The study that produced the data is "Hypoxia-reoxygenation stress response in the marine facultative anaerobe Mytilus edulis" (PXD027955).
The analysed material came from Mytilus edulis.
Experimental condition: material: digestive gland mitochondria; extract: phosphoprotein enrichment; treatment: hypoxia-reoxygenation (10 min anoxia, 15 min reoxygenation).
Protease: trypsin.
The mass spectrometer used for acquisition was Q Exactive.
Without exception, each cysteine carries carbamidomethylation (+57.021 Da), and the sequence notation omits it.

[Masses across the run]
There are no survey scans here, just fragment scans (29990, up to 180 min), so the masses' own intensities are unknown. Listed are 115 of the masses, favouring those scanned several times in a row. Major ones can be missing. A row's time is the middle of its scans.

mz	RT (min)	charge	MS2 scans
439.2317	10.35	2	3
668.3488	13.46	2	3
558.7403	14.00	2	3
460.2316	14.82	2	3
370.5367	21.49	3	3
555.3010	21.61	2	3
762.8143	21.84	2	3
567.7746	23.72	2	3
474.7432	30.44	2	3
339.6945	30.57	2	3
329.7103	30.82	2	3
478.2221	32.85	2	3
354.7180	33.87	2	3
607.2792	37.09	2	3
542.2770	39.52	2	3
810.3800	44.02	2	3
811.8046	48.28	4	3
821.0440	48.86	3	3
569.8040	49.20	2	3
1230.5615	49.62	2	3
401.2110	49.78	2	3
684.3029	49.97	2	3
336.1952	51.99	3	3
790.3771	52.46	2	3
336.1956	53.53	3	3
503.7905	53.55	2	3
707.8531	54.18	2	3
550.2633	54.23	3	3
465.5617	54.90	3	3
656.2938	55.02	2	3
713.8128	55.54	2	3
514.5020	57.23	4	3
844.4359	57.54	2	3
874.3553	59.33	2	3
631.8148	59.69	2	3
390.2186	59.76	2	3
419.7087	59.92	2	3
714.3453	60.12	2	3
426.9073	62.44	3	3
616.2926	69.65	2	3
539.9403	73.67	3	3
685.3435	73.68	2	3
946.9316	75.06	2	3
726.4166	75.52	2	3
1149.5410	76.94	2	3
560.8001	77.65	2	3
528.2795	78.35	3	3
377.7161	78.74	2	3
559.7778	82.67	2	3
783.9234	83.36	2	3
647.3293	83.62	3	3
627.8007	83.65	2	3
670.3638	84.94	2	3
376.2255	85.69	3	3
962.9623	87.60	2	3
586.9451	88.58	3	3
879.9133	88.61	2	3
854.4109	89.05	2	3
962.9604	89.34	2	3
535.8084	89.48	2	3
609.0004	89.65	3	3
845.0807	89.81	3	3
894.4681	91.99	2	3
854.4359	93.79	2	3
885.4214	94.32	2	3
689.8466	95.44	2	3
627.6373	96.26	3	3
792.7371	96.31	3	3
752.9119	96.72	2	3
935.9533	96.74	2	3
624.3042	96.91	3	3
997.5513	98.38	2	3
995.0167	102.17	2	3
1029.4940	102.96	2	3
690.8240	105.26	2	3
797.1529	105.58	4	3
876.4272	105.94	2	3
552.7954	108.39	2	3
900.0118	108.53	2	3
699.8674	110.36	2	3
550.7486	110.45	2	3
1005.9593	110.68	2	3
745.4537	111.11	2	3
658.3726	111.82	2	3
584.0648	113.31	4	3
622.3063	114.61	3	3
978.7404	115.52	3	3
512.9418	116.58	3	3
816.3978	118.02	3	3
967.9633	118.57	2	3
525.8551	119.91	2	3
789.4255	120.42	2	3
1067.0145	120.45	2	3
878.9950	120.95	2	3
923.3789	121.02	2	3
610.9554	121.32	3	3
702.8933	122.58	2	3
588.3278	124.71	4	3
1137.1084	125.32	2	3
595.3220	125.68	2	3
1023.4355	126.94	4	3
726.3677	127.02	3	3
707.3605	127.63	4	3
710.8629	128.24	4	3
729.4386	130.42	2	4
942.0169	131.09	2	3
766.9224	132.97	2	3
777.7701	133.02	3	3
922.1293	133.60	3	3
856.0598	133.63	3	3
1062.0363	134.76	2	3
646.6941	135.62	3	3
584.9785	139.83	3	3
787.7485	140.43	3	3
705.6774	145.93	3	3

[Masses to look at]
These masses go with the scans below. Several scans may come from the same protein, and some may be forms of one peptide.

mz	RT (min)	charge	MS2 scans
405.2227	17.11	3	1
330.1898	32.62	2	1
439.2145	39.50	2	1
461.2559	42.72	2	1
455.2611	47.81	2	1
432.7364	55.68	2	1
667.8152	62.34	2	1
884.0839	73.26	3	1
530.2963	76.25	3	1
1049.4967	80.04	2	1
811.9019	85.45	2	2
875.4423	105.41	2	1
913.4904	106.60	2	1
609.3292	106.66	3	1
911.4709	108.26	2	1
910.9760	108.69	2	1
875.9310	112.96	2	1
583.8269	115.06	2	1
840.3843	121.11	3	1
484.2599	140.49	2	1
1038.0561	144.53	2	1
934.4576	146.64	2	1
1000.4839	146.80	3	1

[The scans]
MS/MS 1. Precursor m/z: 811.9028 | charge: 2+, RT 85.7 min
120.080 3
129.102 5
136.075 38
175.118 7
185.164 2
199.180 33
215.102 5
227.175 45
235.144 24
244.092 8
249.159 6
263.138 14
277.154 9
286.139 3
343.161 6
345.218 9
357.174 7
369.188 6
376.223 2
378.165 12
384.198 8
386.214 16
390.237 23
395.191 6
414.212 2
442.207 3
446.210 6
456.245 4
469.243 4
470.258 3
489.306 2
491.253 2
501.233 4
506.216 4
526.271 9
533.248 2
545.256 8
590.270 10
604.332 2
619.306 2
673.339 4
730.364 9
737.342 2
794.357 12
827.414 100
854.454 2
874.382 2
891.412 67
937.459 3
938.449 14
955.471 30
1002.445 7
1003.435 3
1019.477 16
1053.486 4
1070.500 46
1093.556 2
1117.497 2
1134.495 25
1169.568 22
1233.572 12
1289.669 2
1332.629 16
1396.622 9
Fragment matches: [(175.118, "y1 +R"), (386.214, "y3 +PN"), (533.248, "y4 +M(ox)"), (590.270, "y5 +G"), (737.342, "y6 +F"), (794.357, "y7 +G"), (891.412, "y8 +P"), (446.210, "y8^2"), (1019.477, "y9 +Q"), (1134.495, "y10 +D"), (1233.572, "y11 +V"), (1396.622, "y12 +Y"), (227.175, "b2 +IL"), (390.237, "b3 +Y"), (489.306, "b4 +V"), (604.332, "b5 +D"), (369.188, "y3-NH3"), (526.271, "y5-CH4SO"), (673.339, "y6-CH4SO"), (730.364, "y7-CH4SO"), (827.414, "y8-CH4SO"), (874.382, "y8-NH3"), (414.212, "y8-CH4SO^2"), (955.471, "y9-CH4SO"), (1002.445, "y9-NH3"), (1070.500, "y10-CH4SO"), (1169.568, "y11-CH4SO"), (1332.629, "y12-CH4SO"), (199.180, "a2"), (215.102, "internal VD"), (235.144, "internal YV-CO"), (244.092, "internal DQ"), (249.159, "internal LY-CO"), (263.138, "internal YV"), (277.154, "internal LY"), (343.161, "internal VDQ"), (376.223, "internal LYV"), (378.165, "internal YVD"), (120.080, "imm(F)"), (136.075, "imm(Y)")]
Best match: ILYVDQPGFGM(ox)PNR - almost certain

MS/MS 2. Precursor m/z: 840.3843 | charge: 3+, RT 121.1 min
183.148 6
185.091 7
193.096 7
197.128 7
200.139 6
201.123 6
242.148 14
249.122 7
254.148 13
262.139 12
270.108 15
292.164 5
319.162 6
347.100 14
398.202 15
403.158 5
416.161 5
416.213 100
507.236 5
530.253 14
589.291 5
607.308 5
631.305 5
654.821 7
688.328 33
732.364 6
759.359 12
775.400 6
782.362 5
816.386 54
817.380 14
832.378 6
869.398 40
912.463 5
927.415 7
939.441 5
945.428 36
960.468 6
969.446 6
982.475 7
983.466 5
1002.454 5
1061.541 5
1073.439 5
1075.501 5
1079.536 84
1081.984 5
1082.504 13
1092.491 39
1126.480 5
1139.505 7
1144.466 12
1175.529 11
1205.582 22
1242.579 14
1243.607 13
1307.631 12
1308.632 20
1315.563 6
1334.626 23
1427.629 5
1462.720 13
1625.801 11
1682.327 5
Fragment matches: [(262.139, "y2 +DK"), (319.162, "y3 +G"), (416.213, "y4 +P"), (530.253, "y5 +N"), (631.305, "y6 +T"), (688.328, "y7 +G"), (759.359, "y8 +A"), (816.386, "y9 +G"), (945.428, "y10 +E"), (1092.491, "y11 +F"), (1205.582, "y12 +L"), (1334.626, "y13 +E"), (1462.720, "y14 +K"), (1625.801, "y15 +Y"), (1081.984, "y19^2"), (1139.505, "y20^2 +D"), (242.148, "b3 +AVA"), (1427.629, "b12"), (398.202, "y4-H2O"), (927.415, "y10-H2O"), (869.398, "y16-NH3^2"), (249.122, "internal FT"), (270.108, "internal PGD"), (292.164, "internal YK"), (347.100, "internal ADC")]
Best match: AVADCFTEYKELFEGAGTNPGDK - almost certain

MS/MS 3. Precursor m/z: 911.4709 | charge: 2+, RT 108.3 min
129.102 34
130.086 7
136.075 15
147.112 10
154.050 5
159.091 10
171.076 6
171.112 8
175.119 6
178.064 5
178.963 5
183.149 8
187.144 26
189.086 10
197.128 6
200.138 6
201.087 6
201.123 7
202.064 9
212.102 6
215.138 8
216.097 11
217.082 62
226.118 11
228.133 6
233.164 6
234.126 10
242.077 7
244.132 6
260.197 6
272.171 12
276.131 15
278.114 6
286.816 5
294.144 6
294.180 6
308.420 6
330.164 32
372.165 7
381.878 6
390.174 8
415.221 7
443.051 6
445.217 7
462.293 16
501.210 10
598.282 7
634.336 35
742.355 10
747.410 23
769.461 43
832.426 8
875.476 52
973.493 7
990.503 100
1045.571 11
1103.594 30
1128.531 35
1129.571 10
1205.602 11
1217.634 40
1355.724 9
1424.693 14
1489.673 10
Fragment matches: [(147.112, "y1 +K"), (260.197, "y2 +L"), (462.293, "y4 +TT"), (634.336, "y6 +GD"), (747.410, "y7 +L"), (875.476, "y9 +GA"), (990.503, "y10 +N(deam)"), (1103.594, "y11 +L"), (1217.634, "y12 +N"), (217.082, "b2 +SE"), (330.164, "b3 +I"), (832.426, "b7"), (129.102, "y1-H2O"), (130.086, "y1-NH3"), (973.493, "y10-NH3"), (189.086, "a2"), (171.112, "internal LG"), (187.144, "internal TL-CO"), (197.128, "internal TL-H2O"), (200.138, "internal NL-CO"), (215.138, "internal TL"), (228.133, "internal NL"), (276.131, "internal FQ"), (390.174, "internal FQN")]
Best match: SEIFQNLN(deam)GALGDTTLK - almost certain

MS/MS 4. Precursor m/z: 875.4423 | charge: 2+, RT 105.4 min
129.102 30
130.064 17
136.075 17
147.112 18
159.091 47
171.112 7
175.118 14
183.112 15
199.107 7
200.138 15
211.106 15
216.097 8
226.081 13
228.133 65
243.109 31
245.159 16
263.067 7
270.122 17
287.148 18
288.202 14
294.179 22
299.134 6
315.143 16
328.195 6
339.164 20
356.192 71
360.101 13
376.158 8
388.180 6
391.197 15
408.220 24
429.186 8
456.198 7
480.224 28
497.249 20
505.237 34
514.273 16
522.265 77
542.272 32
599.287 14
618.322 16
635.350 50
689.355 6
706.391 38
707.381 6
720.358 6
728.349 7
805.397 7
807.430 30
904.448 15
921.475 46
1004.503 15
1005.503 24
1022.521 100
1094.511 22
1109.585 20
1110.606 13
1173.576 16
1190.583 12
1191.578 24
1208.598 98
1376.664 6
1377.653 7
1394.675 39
Fragment matches: [(147.112, "y1 +K"), (294.179, "y2 +F"), (408.220, "y3 +N"), (522.265, "y4 +N"), (635.350, "y5 +I"), (706.391, "y6 +A"), (807.430, "y7 +T"), (921.475, "y8 +N"), (1022.521, "y9 +T"), (1208.598, "y10 +W"), (1394.675, "y11 +W"), (228.133, "b2 +LN"), (356.192, "b3 +Q"), (542.272, "b4 +W"), (728.349, "b5 +W"), (129.102, "y1-H2O"), (391.197, "y3-NH3"), (505.237, "y4-NH3"), (618.322, "y5-NH3"), (689.355, "y6-NH3"), (904.448, "y8-NH3"), (1004.503, "y9-H2O"), (1005.503, "y9-NH3"), (1190.583, "y10-H2O"), (1191.578, "y10-NH3"), (1376.664, "y11-H2O"), (1377.653, "y11-NH3"), (211.106, "b2-NH3"), (339.164, "b3-NH3"), (200.138, "a2"), (328.195, "a3"), (514.273, "a4"), (216.097, "internal TN"), (243.109, "internal NQ"), (287.148, "internal QW-CO"), (315.143, "internal QW"), (376.158, "internal NNF"), (388.180, "internal TNTA"), (429.186, "internal NQW"), (159.091, "imm(W)")]
Best match: LNQWWTNTAINNFK - almost certain

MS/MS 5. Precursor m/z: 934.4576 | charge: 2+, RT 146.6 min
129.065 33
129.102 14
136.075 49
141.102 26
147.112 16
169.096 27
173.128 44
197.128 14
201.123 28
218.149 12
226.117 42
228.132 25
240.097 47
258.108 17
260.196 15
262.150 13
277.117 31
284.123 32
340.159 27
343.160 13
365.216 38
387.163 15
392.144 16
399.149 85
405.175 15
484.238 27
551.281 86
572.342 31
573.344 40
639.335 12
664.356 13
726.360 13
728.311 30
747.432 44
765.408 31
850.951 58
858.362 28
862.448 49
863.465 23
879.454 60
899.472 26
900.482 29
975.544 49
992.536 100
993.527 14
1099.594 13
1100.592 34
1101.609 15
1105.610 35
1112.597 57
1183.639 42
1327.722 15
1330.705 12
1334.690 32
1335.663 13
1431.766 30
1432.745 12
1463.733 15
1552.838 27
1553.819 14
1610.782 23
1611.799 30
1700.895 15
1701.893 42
Fragment matches: [(147.112, "y1 +K"), (218.149, "y2 +A"), (365.216, "y3 +F"), (551.281, "y5 +GE"), (664.356, "y6 +I"), (765.408, "y7 +T"), (879.454, "y8 +N"), (992.536, "y9 +I"), (1105.610, "y10 +I"), (1334.690, "y12 +DN"), (1463.733, "y13 +E"), (1610.782, "y14 +F"), (258.108, "b2 +EQ"), (405.175, "b3 +F"), (129.102, "y1-H2O"), (201.123, "y2-NH3"), (240.097, "b2-H2O"), (387.163, "b3-H2O"), (858.362, "b7-H2O"), (343.160, "internal DNI"), (392.144, "internal FED"), (1611.799, "y14+i")]
Best match: EQFEDNIINTIGEFAK - almost certain

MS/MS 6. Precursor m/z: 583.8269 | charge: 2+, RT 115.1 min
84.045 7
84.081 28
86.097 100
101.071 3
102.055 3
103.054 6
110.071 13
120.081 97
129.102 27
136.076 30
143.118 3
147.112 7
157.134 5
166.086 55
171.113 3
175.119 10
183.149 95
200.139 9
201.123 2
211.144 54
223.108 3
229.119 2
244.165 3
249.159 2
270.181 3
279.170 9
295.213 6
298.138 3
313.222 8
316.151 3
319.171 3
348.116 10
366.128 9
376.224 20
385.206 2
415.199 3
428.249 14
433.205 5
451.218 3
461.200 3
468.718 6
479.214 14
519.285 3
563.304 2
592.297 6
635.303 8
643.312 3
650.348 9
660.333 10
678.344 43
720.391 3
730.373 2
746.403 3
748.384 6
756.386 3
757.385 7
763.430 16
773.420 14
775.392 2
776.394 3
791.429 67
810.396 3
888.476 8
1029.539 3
Fragment matches: [(166.086, "y1 +F"), (279.170, "y2 +I"), (376.224, "y3 +P"), (200.139, "b2 +AK"), (313.222, "b3 +I"), (428.249, "b4 +D"), (678.344, "b6 +SY"), (791.429, "b7 +I"), (888.476, "b8 +P"), (295.213, "b3-H2O"), (660.333, "b6-H2O"), (773.420, "b7-H2O"), (650.348, "a6"), (763.430, "a7"), (183.149, "internal IP-CO"), (201.123, "internal ID-CO"), (211.144, "internal IP"), (229.119, "internal ID"), (298.138, "internal IDS-H2O"), (316.151, "internal IDS"), (348.116, "internal DSY-H2O"), (366.128, "internal DSY"), (479.214, "internal IDSY"), (84.081, "imm(K-NH3)"), (86.097, "imm(L/I)"), (120.081, "imm(F)"), (136.076, "imm(Y)")]
Best match: AKIDSYIPIF - almost certain

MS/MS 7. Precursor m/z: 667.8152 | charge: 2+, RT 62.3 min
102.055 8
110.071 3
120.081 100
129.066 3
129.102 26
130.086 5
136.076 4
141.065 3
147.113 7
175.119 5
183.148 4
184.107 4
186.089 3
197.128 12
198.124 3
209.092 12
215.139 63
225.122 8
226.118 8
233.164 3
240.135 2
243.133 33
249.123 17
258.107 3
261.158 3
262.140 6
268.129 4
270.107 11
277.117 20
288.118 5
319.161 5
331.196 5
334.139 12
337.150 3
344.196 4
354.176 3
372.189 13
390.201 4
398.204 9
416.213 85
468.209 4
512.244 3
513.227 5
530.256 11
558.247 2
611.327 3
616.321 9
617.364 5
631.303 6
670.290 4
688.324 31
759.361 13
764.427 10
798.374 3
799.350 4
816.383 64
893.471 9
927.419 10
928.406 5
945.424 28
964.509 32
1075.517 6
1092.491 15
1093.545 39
Relative to scan 2, the neutral mass is about 1184.52 Da lighter. Recurring here: that scan's y4, y5, y6, y7, y8, y9, y10 and y11.
Fragment matches: [(147.113, "y1 +K"), (262.140, "y2 +D"), (319.161, "y3 +G"), (416.213, "y4 +P"), (530.256, "y5 +N"), (631.303, "y6 +T"), (688.324, "y7 +G"), (759.361, "y8 +A"), (816.383, "y9 +G"), (945.424, "y10 +E"), (1092.491, "y11 +F"), (243.133, "b2 +EL"), (390.201, "b3 +F"), (129.102, "y1-H2O"), (130.086, "y1-NH3"), (398.204, "y4-H2O"), (512.244, "y5-H2O"), (513.227, "y5-NH3"), (798.374, "y9-H2O"), (799.350, "y9-NH3"), (927.419, "y10-H2O"), (928.406, "y10-NH3"), (225.122, "b2-H2O"), (372.189, "b3-H2O"), (102.055, "a1"), (215.139, "a2"), (129.066, "internal GA"), (186.089, "internal GAG"), (233.164, "internal LF-CO"), (249.123, "internal FE-CO"), (258.107, "internal EGA"), (261.158, "internal LF"), (270.107, "internal PGD"), (277.117, "internal FE"), (334.139, "internal FEG"), (120.081, "imm(F)")]
Best match: ELFEGAGTNPGDK - almost certain

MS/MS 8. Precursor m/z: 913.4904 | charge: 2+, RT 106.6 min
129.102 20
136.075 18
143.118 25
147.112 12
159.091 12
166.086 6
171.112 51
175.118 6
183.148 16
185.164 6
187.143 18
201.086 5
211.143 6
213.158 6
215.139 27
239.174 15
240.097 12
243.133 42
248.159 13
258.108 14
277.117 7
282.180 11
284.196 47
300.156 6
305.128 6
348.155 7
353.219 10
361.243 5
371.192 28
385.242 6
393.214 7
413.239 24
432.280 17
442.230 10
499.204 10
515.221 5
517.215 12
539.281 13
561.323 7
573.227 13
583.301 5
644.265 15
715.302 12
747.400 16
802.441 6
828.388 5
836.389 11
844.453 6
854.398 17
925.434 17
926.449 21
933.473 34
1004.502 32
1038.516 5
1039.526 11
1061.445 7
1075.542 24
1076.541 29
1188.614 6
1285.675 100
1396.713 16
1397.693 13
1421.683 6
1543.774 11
Fragment matches: [(147.112, "y1 +K"), (248.159, "y2 +T"), (361.243, "y3 +I"), (432.280, "y4 +A"), (561.323, "y5 +E"), (747.400, "y6 +W"), (933.473, "y8 +GE"), (1004.502, "y9 +A"), (1075.542, "y10 +A"), (1188.614, "y11 +I"), (1285.675, "y12 +P"), (171.112, "b2 +AV"), (284.196, "b3 +L"), (413.239, "b4 +E"), (129.102, "y1-H2O"), (1396.713, "y13-NH3"), (143.118, "a2"), (385.242, "a4"), (183.148, "internal PI-CO"), (185.164, "internal VL-CO"), (187.143, "internal IT-CO"), (201.086, "internal EA"), (211.143, "internal PI"), (213.158, "internal VL"), (215.139, "internal IT"), (240.097, "internal EQ-H2O"), (243.133, "internal LE"), (258.108, "internal EQ"), (282.180, "internal PIA"), (353.219, "internal PIAA"), (371.192, "internal LEQ"), (539.281, "internal PIAAGE"), (159.091, "imm(W)"), (1076.541, "y10+i")]
Best match: AVLEQPIAAGEWEAITK - almost certain

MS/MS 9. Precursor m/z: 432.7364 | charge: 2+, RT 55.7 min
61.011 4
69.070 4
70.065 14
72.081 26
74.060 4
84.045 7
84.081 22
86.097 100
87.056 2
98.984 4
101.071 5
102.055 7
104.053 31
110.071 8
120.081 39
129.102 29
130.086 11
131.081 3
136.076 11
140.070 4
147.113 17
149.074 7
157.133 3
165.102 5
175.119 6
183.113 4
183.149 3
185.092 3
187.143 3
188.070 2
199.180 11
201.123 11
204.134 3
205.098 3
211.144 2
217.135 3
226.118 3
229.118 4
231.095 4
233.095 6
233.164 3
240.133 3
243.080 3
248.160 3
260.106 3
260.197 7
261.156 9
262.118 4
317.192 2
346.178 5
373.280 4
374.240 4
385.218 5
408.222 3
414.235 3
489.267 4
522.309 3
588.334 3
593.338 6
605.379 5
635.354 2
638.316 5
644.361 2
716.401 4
Fragment matches: [(147.113, "y1 +K"), (260.197, "y2 +L"), (373.280, "y3 +L"), (260.106, "b2 +MQ"), (129.102, "y1-H2O"), (130.086, "y1-NH3"), (716.401, "y6-NH3"), (243.080, "b2-NH3"), (346.178, "internal TML"), (74.060, "imm(T)"), (84.045, "imm(Q-NH3)"), (84.081, "imm(K-NH3)"), (86.097, "imm(L/I)"), (101.071, "imm(Q)"), (104.053, "imm(M)")]
Best match: MQTMLLK - highly likely

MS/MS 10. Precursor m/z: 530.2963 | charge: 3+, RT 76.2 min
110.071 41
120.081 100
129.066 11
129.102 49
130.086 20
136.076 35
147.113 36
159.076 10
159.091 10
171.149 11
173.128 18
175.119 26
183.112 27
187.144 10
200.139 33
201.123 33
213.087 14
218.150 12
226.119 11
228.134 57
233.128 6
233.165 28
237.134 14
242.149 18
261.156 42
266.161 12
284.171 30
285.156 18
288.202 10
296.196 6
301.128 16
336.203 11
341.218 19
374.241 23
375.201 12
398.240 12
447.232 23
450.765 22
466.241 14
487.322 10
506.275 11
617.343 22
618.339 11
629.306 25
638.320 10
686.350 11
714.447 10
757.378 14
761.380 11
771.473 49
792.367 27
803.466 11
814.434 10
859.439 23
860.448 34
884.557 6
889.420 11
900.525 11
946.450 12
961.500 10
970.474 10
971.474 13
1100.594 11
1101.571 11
Fragment matches: [(147.113, "y1 +K"), (284.171, "y2 +H"), (447.232, "y3 +Y"), (617.343, "y5 +AV"), (859.439, "y7 +NQ"), (228.134, "b2 +IN"), (341.218, "b3 +L"), (129.102, "y1-H2O"), (130.086, "y1-NH3"), (266.161, "y2-H2O"), (970.474, "y8-NH3"), (200.139, "a2"), (374.241, "internal LFL"), (375.201, "internal NLF"), (110.071, "imm(H)"), (120.081, "imm(F)"), (136.076, "imm(Y)"), (860.448, "y7+i"), (971.474, "y8-NH3+i")]
Best match: INLFLQNQAVYHK via the M+1 peak - almost certain

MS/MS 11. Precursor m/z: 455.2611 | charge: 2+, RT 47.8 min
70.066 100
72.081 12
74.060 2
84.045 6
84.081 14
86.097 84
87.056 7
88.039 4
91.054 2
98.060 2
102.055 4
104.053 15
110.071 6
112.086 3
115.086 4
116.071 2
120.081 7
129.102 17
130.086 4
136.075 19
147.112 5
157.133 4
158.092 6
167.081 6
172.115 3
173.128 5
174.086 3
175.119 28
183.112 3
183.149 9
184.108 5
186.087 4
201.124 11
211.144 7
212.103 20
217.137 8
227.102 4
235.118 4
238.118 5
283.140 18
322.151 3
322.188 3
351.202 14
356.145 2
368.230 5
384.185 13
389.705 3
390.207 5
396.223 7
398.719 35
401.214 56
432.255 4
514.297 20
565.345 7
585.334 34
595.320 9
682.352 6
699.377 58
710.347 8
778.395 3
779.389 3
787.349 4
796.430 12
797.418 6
Fragment matches: [(175.119, "y1 +R"), (401.214, "y3 +PE"), (514.297, "y4 +L"), (585.334, "y5 +A"), (699.377, "y6 +N"), (796.430, "y7 +P"), (398.719, "y7^2"), (211.144, "b2 +LP"), (396.223, "b4 +NA"), (158.092, "y1-NH3"), (384.185, "y3-NH3"), (682.352, "y6-NH3"), (390.207, "y7-NH3^2"), (183.149, "a2"), (368.230, "a4"), (184.108, "internal PN-CO"), (186.087, "internal NA"), (212.103, "internal PN"), (227.102, "internal PE"), (283.140, "internal PNA"), (70.066, "imm(P)"), (84.045, "imm(E-H2O)"), (86.097, "imm(L/I)"), (87.056, "imm(N)"), (102.055, "imm(E)"), (112.086, "imm(R-NH3)")]
Best match: LPNALPER - almost certain

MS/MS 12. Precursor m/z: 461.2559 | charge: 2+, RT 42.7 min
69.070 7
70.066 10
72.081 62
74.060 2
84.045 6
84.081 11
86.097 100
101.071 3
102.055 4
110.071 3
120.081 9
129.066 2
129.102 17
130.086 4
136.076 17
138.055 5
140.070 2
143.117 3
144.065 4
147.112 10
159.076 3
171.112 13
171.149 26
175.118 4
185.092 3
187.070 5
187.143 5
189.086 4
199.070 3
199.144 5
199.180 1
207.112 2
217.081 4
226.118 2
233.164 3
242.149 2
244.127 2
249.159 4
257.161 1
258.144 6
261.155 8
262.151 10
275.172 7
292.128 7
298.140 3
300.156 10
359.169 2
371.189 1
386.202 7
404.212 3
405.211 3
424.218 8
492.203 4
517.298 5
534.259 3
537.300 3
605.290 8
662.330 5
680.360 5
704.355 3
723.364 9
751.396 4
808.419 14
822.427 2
Fragment matches: [(147.112, "y1 +K"), (275.172, "y2 +Q"), (404.212, "y3 +E"), (517.298, "y4 +L"), (680.360, "y5 +Y"), (751.396, "y6 +A"), (808.419, "y7 +G"), (171.112, "b2 +IG"), (242.149, "b3 +A"), (405.211, "b4 +Y"), (129.102, "y1-H2O"), (130.086, "y1-NH3"), (257.161, "y2-H2O"), (258.144, "y2-NH3"), (386.202, "y3-H2O"), (143.117, "a2"), (292.128, "internal GAY"), (371.189, "internal LEQ"), (84.045, "imm(E-H2O)"), (84.081, "imm(K-NH3)"), (86.097, "imm(L/I)"), (101.071, "imm(Q)"), (102.055, "imm(E)"), (136.076, "imm(Y)")]
Best match: IGAYLEQK - almost certain

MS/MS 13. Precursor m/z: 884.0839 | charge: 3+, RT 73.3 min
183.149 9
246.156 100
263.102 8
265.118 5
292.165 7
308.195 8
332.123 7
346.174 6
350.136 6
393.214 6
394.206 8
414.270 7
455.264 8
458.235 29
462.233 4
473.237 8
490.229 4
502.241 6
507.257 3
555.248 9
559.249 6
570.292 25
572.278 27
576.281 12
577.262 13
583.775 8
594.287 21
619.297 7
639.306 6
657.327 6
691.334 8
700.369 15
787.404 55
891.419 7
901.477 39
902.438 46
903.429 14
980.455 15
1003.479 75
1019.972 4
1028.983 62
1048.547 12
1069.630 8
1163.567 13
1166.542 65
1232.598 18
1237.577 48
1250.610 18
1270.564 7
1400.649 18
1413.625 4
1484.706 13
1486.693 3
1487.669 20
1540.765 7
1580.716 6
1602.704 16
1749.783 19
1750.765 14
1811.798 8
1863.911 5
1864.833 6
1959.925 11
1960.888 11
Fragment matches: [(246.156, "y2 +AR"), (458.235, "y4 +PD"), (572.278, "y5 +N"), (700.369, "y6 +K"), (787.404, "y7 +S"), (394.206, "y7^2"), (902.438, "y8 +D"), (1003.479, "y9 +T"), (502.241, "y9^2"), (1166.542, "y10 +Y"), (583.775, "y10^2"), (1237.577, "y11 +A"), (619.297, "y11^2"), (1400.649, "y12 +Y"), (1487.669, "y13 +S"), (1602.704, "y14 +D"), (1749.783, "y15 +F"), (1959.925, "y17 +PI"), (980.455, "y17^2"), (1028.983, "y18^2 +P"), (292.165, "b2 +KY"), (393.214, "b3 +T"), (507.257, "b4 +N"), (594.287, "b5 +S"), (691.334, "b6 +P"), (346.174, "b6^2"), (901.477, "b8 +PI"), (1048.547, "b9 +F"), (1163.567, "b10 +D"), (1250.610, "b11 +S"), (1484.706, "b13 +YA"), (555.248, "y5-NH3"), (1019.972, "y18-H2O^2"), (490.229, "b4-NH3"), (576.281, "b5-H2O"), (577.262, "b5-NH3"), (1232.598, "b11-H2O"), (263.102, "internal FD"), (265.118, "internal YT"), (308.195, "internal PPI"), (332.123, "internal FDS-H2O"), (350.136, "internal FDS"), (455.264, "internal PPIF"), (473.237, "internal PIFD"), (570.292, "internal PPIFD"), (657.327, "internal PPIFDS")]
Best match: KYTNSPPIFDSYAYTDSKNPDAR - almost certain

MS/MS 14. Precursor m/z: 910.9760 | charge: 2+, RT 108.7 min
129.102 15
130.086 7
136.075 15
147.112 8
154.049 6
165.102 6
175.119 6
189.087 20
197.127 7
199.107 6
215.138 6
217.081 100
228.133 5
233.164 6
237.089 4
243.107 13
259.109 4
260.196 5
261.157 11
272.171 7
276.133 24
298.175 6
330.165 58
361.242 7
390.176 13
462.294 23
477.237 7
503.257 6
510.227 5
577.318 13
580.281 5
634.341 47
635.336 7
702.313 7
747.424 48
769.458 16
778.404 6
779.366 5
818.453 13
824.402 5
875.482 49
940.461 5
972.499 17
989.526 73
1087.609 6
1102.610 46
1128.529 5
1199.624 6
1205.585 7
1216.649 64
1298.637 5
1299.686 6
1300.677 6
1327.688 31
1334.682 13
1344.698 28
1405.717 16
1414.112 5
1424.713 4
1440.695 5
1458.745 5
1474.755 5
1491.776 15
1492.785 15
Relative to scan 3, this peptide measures about 0.99 Da lighter. Recurring here: that scan's b2, b3, y1, y2, y4, y6, y7 and y9. Shifted by that mass: scan 3's y10 to 989.526, y11 to 1102.610, y12 to 1216.649.
Fragment matches: [(147.112, "y1 +K"), (260.196, "y2 +L"), (361.242, "y3 +T"), (462.294, "y4 +T"), (577.318, "y5 +D"), (634.341, "y6 +G"), (747.424, "y7 +L"), (818.453, "y8 +A"), (875.482, "y9 +G"), (989.526, "y10 +N"), (1102.610, "y11 +L"), (1216.649, "y12 +N"), (1344.698, "y13 +Q"), (1491.776, "y14 +F"), (217.081, "b2 +SE"), (330.165, "b3 +I"), (477.237, "b4 +F"), (129.102, "y1-H2O"), (130.086, "y1-NH3"), (972.499, "y10-NH3"), (1199.624, "y12-NH3"), (1327.688, "y13-NH3"), (1474.755, "y14-NH3"), (702.313, "b6-NH3"), (189.087, "a2"), (197.127, "internal TL-H2O"), (215.138, "internal TL"), (228.133, "internal NL"), (233.164, "internal IF-CO"), (243.107, "internal QN"), (261.157, "internal IF"), (276.133, "internal FQ"), (390.176, "internal FQN"), (503.257, "internal IFQN"), (1492.785, "y14+i")]
Best match: SEIFQNLNGALGDTTLK - almost certain

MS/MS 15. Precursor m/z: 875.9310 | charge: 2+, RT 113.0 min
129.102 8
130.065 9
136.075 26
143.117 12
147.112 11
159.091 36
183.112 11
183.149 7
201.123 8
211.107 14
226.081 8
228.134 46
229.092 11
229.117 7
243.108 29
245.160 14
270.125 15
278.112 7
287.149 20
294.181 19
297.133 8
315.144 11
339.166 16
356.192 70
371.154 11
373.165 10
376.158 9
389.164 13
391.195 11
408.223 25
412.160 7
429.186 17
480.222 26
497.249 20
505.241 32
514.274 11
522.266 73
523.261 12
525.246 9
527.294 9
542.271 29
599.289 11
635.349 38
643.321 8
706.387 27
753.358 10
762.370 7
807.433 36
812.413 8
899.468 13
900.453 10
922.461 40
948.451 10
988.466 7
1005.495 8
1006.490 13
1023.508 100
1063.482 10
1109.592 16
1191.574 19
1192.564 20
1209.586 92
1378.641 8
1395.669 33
Against scan 4, this peptide measures about 0.98 Da heavier. The peaks in common include that scan's b4, y1, y2, y3, y4, y5, y6 and y7. Shifted by that mass: scan 4's y8 to 922.461, y9 to 1023.508, y10 to 1209.586, y11 to 1395.669.
Fragment matches: [(147.112, "y1 +K"), (294.181, "y2 +F"), (408.223, "y3 +N"), (522.266, "y4 +N"), (635.349, "y5 +I"), (706.387, "y6 +A"), (807.433, "y7 +T"), (922.461, "y8 +N(deam)"), (1023.508, "y9 +T"), (1209.586, "y10 +W"), (1395.669, "y11 +W"), (762.370, "y12^2 +Q"), (228.134, "b2 +LN"), (356.192, "b3 +Q"), (542.271, "b4 +W"), (129.102, "y1-H2O"), (391.195, "y3-NH3"), (505.241, "y4-NH3"), (1005.495, "y9-H2O"), (1006.490, "y9-NH3"), (1191.574, "y10-H2O"), (1192.564, "y10-NH3"), (1378.641, "y11-NH3"), (753.358, "y12-H2O^2"), (211.107, "b2-NH3"), (339.166, "b3-NH3"), (525.246, "b4-NH3"), (514.274, "a4"), (229.092, "internal NN"), (243.108, "internal NQ"), (287.149, "internal QW-CO"), (315.144, "internal QW"), (373.165, "internal WW"), (376.158, "internal NNF"), (389.164, "internal TN(deam)TA"), (429.186, "internal NQW"), (159.091, "imm(W)")]
Best match: LNQWWTN(deam)TAINNFK - almost certain

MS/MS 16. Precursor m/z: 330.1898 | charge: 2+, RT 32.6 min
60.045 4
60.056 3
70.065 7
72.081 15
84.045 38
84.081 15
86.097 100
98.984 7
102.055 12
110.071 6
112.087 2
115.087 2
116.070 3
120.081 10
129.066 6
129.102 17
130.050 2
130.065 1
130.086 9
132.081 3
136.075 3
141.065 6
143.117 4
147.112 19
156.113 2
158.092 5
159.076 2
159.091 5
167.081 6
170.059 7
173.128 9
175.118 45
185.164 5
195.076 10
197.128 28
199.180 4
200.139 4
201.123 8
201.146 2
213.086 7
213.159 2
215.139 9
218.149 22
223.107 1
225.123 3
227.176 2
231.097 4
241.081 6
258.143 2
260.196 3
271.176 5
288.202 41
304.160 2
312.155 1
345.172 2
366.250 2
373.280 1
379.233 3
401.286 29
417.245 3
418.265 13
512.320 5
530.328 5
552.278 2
Fragment matches: no assignments
Best match: no confident match

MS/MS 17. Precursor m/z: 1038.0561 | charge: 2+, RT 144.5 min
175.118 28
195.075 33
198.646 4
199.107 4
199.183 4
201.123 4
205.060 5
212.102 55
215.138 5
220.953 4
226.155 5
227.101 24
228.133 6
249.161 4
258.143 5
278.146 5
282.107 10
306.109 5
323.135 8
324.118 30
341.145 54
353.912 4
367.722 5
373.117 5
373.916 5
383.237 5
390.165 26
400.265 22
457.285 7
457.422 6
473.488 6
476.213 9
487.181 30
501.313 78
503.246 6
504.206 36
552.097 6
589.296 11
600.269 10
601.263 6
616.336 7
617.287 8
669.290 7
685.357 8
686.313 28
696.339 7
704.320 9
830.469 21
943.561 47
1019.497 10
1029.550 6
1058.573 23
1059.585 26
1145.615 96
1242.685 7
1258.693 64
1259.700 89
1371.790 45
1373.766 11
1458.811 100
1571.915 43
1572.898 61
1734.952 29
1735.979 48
Fragment matches: [(175.118, "y1 +R"), (400.265, "y3 +PK"), (501.313, "y4 +T"), (616.336, "y5 +D"), (830.469, "y7 +LT"), (943.561, "y8 +I"), (1058.573, "y9 +D"), (1145.615, "y10 +S"), (1258.693, "y11 +L"), (1371.790, "y12 +L"), (1458.811, "y13 +S"), (1734.952, "y15 +YL"), (212.102, "b2 +NP"), (341.145, "b3 +E"), (504.206, "b4 +Y"), (617.287, "b5 +L"), (704.320, "b6 +S"), (383.237, "y3-NH3"), (195.075, "b2-NH3"), (323.135, "b3-H2O"), (324.118, "b3-NH3"), (487.181, "b4-NH3"), (600.269, "b5-NH3"), (686.313, "b6-H2O"), (476.213, "a4"), (589.296, "a5"), (1029.550, "precursor-NH3^2"), (199.107, "internal TP"), (201.123, "internal LS"), (215.138, "internal LT"), (226.155, "internal PK"), (227.101, "internal PE"), (390.165, "internal PEY"), (503.246, "internal PEYL"), (1059.585, "y9+i"), (1259.700, "y11+i")]
Best match: NPEYLSLLSDILTDTPKR - almost certain

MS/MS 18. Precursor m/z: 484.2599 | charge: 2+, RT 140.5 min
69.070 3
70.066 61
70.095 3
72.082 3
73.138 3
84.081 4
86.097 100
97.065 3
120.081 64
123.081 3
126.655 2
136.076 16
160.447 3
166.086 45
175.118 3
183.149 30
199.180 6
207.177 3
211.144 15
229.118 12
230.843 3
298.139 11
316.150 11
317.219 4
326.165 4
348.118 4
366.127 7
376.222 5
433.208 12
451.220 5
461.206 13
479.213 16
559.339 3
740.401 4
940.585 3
Against scan 6, the neutral mass is about 199.13 Da lighter. Recurring here: scan 6's y1 and y3. Moved by the same mass: scan 6's b4 to 229.118 (b2 here), b6 to 479.213 (b4 here).
Fragment matches: [(166.086, "y1 +F"), (376.222, "y3 +PI"), (229.118, "b2 +ID"), (316.150, "b3 +S"), (479.213, "b4 +Y"), (298.139, "b3-H2O"), (461.206, "b4-H2O"), (451.220, "a4"), (183.149, "internal IP-CO"), (211.144, "internal IP"), (348.118, "internal DSY-H2O"), (366.127, "internal DSY"), (70.066, "imm(P)"), (86.097, "imm(L/I)"), (120.081, "imm(F)"), (136.076, "imm(Y)")]
Best match: IDSYIPIF - almost certain

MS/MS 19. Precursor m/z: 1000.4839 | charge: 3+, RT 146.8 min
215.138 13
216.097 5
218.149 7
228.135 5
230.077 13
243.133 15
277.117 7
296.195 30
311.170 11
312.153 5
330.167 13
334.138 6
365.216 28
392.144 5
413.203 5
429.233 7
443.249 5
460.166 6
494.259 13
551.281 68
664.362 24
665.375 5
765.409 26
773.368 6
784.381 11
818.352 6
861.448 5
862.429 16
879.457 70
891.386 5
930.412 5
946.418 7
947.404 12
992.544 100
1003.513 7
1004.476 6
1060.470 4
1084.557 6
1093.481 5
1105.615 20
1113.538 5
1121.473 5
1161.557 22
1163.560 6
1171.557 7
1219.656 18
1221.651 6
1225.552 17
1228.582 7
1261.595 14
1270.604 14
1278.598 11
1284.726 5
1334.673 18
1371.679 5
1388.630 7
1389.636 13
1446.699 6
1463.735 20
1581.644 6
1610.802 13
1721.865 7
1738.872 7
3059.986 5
Fragment matches: [(218.149, "y2 +AK"), (365.216, "y3 +F"), (494.259, "y4 +E"), (551.281, "y5 +G"), (664.362, "y6 +I"), (765.409, "y7 +T"), (879.457, "y8 +N"), (992.544, "y9 +I"), (1105.615, "y10 +I"), (1219.656, "y11 +N"), (1334.673, "y12 +D"), (1463.735, "y13 +E"), (1610.802, "y14 +F"), (1171.557, "y20^2"), (1228.582, "y21^2 +N"), (443.249, "b4"), (773.368, "b7 +TND"), (1389.636, "b12"), (861.448, "y8-H2O"), (862.429, "y8-NH3"), (1446.699, "y13-NH3"), (1721.865, "y15-H2O"), (1270.604, "y22-NH3^2"), (296.195, "b3-H2O"), (1113.538, "b10-H2O"), (215.138, "internal TI"), (216.097, "internal TN"), (228.135, "internal NI"), (230.077, "internal ND"), (243.133, "internal IE"), (277.117, "internal Q(deam)F"), (312.153, "internal SIE-H2O"), (330.167, "internal SIE"), (334.138, "internal GEF"), (392.144, "internal FED"), (460.166, "internal ETND")]
Best match: LSIETNDETKEQ(deam)FEDNIINTIGEFAK - less likely; or LSIETN(deam)DETKEQFEDNIINTIGEFAK - less likely

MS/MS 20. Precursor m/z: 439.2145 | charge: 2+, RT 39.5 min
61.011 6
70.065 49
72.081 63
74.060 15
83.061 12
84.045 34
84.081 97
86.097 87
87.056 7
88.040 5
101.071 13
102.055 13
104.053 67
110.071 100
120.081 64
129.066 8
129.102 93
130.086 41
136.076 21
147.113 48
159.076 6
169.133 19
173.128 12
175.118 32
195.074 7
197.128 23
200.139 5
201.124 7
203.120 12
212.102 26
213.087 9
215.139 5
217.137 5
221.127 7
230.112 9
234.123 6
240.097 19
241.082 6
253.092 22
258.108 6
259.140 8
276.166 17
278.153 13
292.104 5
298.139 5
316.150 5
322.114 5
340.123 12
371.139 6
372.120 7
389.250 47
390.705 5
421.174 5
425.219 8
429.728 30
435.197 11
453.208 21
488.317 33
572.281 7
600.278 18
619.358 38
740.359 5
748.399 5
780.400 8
Fragment matches: [(147.113, "y1 +K"), (278.153, "y2 +M"), (425.219, "y3 +F"), (740.359, "y6 +DSL"), (253.092, "b2 +HD"), (340.123, "b3 +S"), (453.208, "b4 +L"), (600.278, "b5 +F"), (129.102, "y1-H2O"), (130.086, "y1-NH3"), (322.114, "b3-H2O"), (435.197, "b4-H2O"), (572.281, "a5"), (298.139, "internal DSL-H2O"), (316.150, "internal DSL"), (84.081, "imm(K-NH3)"), (86.097, "imm(L/I)"), (88.040, "imm(D)"), (104.053, "imm(M)"), (110.071, "imm(H)"), (120.081, "imm(F)")]
Best match: HDSLFMK - almost certain
Looks chimeric with: QEMVLTR, charge 2, m/z 438.73; its peaks: y1 175.118, b2 258.108, y2 276.166, y3 389.250, y4 488.317, y5 619.358, y6 748.399

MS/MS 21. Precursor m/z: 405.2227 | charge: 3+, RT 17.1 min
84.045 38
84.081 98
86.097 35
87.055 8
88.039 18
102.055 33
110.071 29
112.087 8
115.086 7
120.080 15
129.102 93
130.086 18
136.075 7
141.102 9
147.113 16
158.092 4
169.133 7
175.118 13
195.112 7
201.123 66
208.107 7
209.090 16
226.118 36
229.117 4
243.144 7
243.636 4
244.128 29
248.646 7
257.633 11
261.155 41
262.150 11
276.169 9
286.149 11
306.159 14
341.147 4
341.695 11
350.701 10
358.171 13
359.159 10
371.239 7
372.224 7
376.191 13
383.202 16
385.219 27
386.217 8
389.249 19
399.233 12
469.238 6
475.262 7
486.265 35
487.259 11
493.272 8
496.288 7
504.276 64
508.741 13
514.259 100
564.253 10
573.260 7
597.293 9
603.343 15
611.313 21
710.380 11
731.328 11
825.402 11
Fragment matches: [(147.113, "y1 +K"), (261.155, "y2 +N"), (389.249, "y3 +K"), (504.276, "y4 +D"), (603.343, "y5 +V"), (350.701, "y6^2 +P"), (493.272, "y8^2 +RE"), (229.117, "b2 +DL"), (385.219, "b3 +R"), (514.259, "b4 +E"), (257.633, "b4^2"), (611.313, "b5 +P"), (306.159, "b5^2"), (710.380, "b6 +V"), (825.402, "b7 +D"), (129.102, "y1-H2O"), (130.086, "y1-NH3"), (243.144, "y2-H2O"), (244.128, "y2-NH3"), (371.239, "y3-H2O"), (372.224, "y3-NH3"), (486.265, "y4-H2O"), (243.636, "y4-H2O^2"), (341.695, "y6-H2O^2"), (88.039, "a1"), (201.123, "a2"), (286.149, "internal RE"), (358.171, "internal DKN"), (383.202, "internal REP"), (399.233, "internal LRE"), (496.288, "internal LREP"), (84.045, "imm(E-H2O)"), (84.081, "imm(K-NH3)"), (86.097, "imm(L/I)"), (87.055, "imm(N)"), (102.055, "imm(E)"), (112.087, "imm(R-NH3)")]
Best match: DLREPVDKNK - almost certain

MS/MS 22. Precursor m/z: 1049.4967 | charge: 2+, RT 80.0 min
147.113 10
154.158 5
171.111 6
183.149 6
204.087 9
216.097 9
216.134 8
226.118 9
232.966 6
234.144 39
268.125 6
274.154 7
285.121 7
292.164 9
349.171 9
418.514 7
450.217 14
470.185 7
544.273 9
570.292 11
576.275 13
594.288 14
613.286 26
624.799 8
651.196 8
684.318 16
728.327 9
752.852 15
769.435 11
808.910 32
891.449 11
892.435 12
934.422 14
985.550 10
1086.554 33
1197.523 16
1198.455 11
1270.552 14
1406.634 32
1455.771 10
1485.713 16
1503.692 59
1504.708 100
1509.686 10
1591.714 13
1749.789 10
Fragment matches: [(147.113, "y1 +K"), (234.144, "y2 +S"), (349.171, "y3 +D"), (450.217, "y4 +T"), (613.286, "y5 +Y"), (684.318, "y6 +A"), (934.422, "y8 +SY"), (1406.634, "y12"), (1503.692, "y13 +P"), (292.164, "b2 +KY"), (594.288, "b5 +TNS"), (216.134, "y2-H2O"), (274.154, "b2-H2O"), (576.275, "b5-H2O"), (570.292, "internal PPIFD")]
Best match: KYTNSPPIFDSYAYTDSK via the M+1 peak - almost certain

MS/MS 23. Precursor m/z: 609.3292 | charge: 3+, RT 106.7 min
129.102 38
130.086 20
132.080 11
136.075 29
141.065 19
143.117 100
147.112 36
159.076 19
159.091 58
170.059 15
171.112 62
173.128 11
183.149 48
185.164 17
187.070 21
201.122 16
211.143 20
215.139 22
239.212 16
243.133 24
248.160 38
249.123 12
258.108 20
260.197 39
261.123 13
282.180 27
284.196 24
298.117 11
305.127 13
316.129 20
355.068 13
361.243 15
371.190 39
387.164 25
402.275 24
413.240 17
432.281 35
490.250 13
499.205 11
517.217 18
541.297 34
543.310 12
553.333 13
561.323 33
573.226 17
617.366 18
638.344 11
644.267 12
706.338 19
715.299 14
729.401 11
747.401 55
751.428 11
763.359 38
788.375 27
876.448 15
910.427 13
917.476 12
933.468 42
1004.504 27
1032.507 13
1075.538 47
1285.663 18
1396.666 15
The same neutral mass as scan 8, at another charge and at about the same time. Shared peaks include that scan's y2, y3, y4, y5, y6, y8, y9 and y10.
Fragment matches: [(147.112, "y1 +K"), (248.160, "y2 +T"), (361.243, "y3 +I"), (432.281, "y4 +A"), (561.323, "y5 +E"), (747.401, "y6 +W"), (876.448, "y7 +E"), (933.468, "y8 +G"), (1004.504, "y9 +A"), (1075.538, "y10 +A"), (171.112, "b2 +AV"), (284.196, "b3 +L"), (413.240, "b4 +E"), (541.297, "b5 +Q"), (638.344, "b6 +P"), (751.428, "b7 +I"), (129.102, "y1-H2O"), (130.086, "y1-NH3"), (543.310, "y5-H2O"), (143.117, "a2"), (159.076, "internal GE-CO"), (183.149, "internal PI-CO"), (187.070, "internal GE"), (211.143, "internal PI"), (215.139, "internal IT"), (243.133, "internal LE"), (258.108, "internal EQ"), (282.180, "internal PIA"), (298.117, "internal EW-H2O"), (316.129, "internal EW"), (371.190, "internal LEQ"), (387.164, "internal WEA"), (159.091, "imm(W)")]
Best match: AVLEQPIAAGEWEAITK - almost certain

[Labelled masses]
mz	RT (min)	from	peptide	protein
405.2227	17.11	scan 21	DLREPVDKNK	MMEL1 (A0A8S3R7I6)
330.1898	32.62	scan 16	unlabelled	-
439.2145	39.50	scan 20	HDSLFMK	EFR3 (A0A8S3TLF2)
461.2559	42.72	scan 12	IGAYLEQK	EFR3 (A0A8S3TLF2)
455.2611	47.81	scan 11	LPNALPER	MMEL1 (A0A8S3R7I6)
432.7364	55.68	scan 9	MQTMLLK	EFR3 (A0A8S3TLF2)
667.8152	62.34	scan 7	ELFEGAGTNPGDK	ATPeV0D (A0A8S3PWX2)
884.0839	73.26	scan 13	KYTNSPPIFDSYAYTDSKNPDAR	MMEL1 (A0A8S3R7I6)
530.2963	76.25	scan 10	INLFLQNQAVYHK via the M+1 peak	procollagen-lysine 5-dioxygenase (A0A8S3T3L8)
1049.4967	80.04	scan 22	KYTNSPPIFDSYAYTDSK via the M+1 peak	MMEL1 (A0A8S3R7I6)
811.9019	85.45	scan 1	ILYVDQPGFGM(ox)PNR	MMEL1 (A0A8S3R7I6)
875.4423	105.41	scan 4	LNQWWTNTAINNFK	MMEL1 (A0A8S3R7I6)
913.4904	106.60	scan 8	AVLEQPIAAGEWEAITK	MMEL1 (A0A8S3R7I6)
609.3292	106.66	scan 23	AVLEQPIAAGEWEAITK	MMEL1 (A0A8S3R7I6)
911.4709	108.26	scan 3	SEIFQNLN(deam)GALGDTTLK	procollagen-lysine 5-dioxygenase (A0A8S3T3L8)
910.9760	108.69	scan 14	SEIFQNLNGALGDTTLK	procollagen-lysine 5-dioxygenase (A0A8S3T3L8)
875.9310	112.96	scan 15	LNQWWTN(deam)TAINNFK	MMEL1 (A0A8S3R7I6)
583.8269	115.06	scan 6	AKIDSYIPIF	ATPeV0D (A0A8S3PWX2)
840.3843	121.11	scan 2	AVADCFTEYKELFEGAGTNPGDK	ATPeV0D (A0A8S3PWX2)
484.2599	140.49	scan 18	IDSYIPIF	ATPeV0D (A0A8S3PWX2)
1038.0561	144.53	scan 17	NPEYLSLLSDILTDTPKR	MMEL1 (A0A8S3R7I6)
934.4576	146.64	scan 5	EQFEDNIINTIGEFAK	EFR3 (A0A8S3TLF2)
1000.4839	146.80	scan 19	LSIETNDETKEQ(deam)FEDNIINTIGEFAK (only a guess)	EFR3 (A0A8S3TLF2), if the peptide is right

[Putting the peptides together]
- Scans 1, 4, 8, 11, 13, 15, 17, 21, 22 and 23: 8 peptides of MMEL1 (MEDL_17309, A0A8S3R7I6). These scans cover residues 157-173, 228-264, 372-389, 403-410, 548-557 and 626-639 of its 776 residues.
- Scans 2, 6, 7 and 18: 4 peptides of ATPeV0D (MEDL_1625, A0A8S3PWX2). These scans cover residues 195-217 and 271-280 of its 280 residues.
- Scans 3, 10 and 14: 2 peptides of procollagen-lysine 5-dioxygenase (MEDL_38229, A0A8S3T3L8). These scans cover residues 203-219 and 317-329 of its 891 residues.
- Scans 5, 9, 12 and 20: 4 peptides of EFR3 (MEDL_44785, A0A8S3TLF2). These scans cover residues 52-59, 379-394, 428-434 and 508-514 of its 711 residues. Scan 19 may belong here too.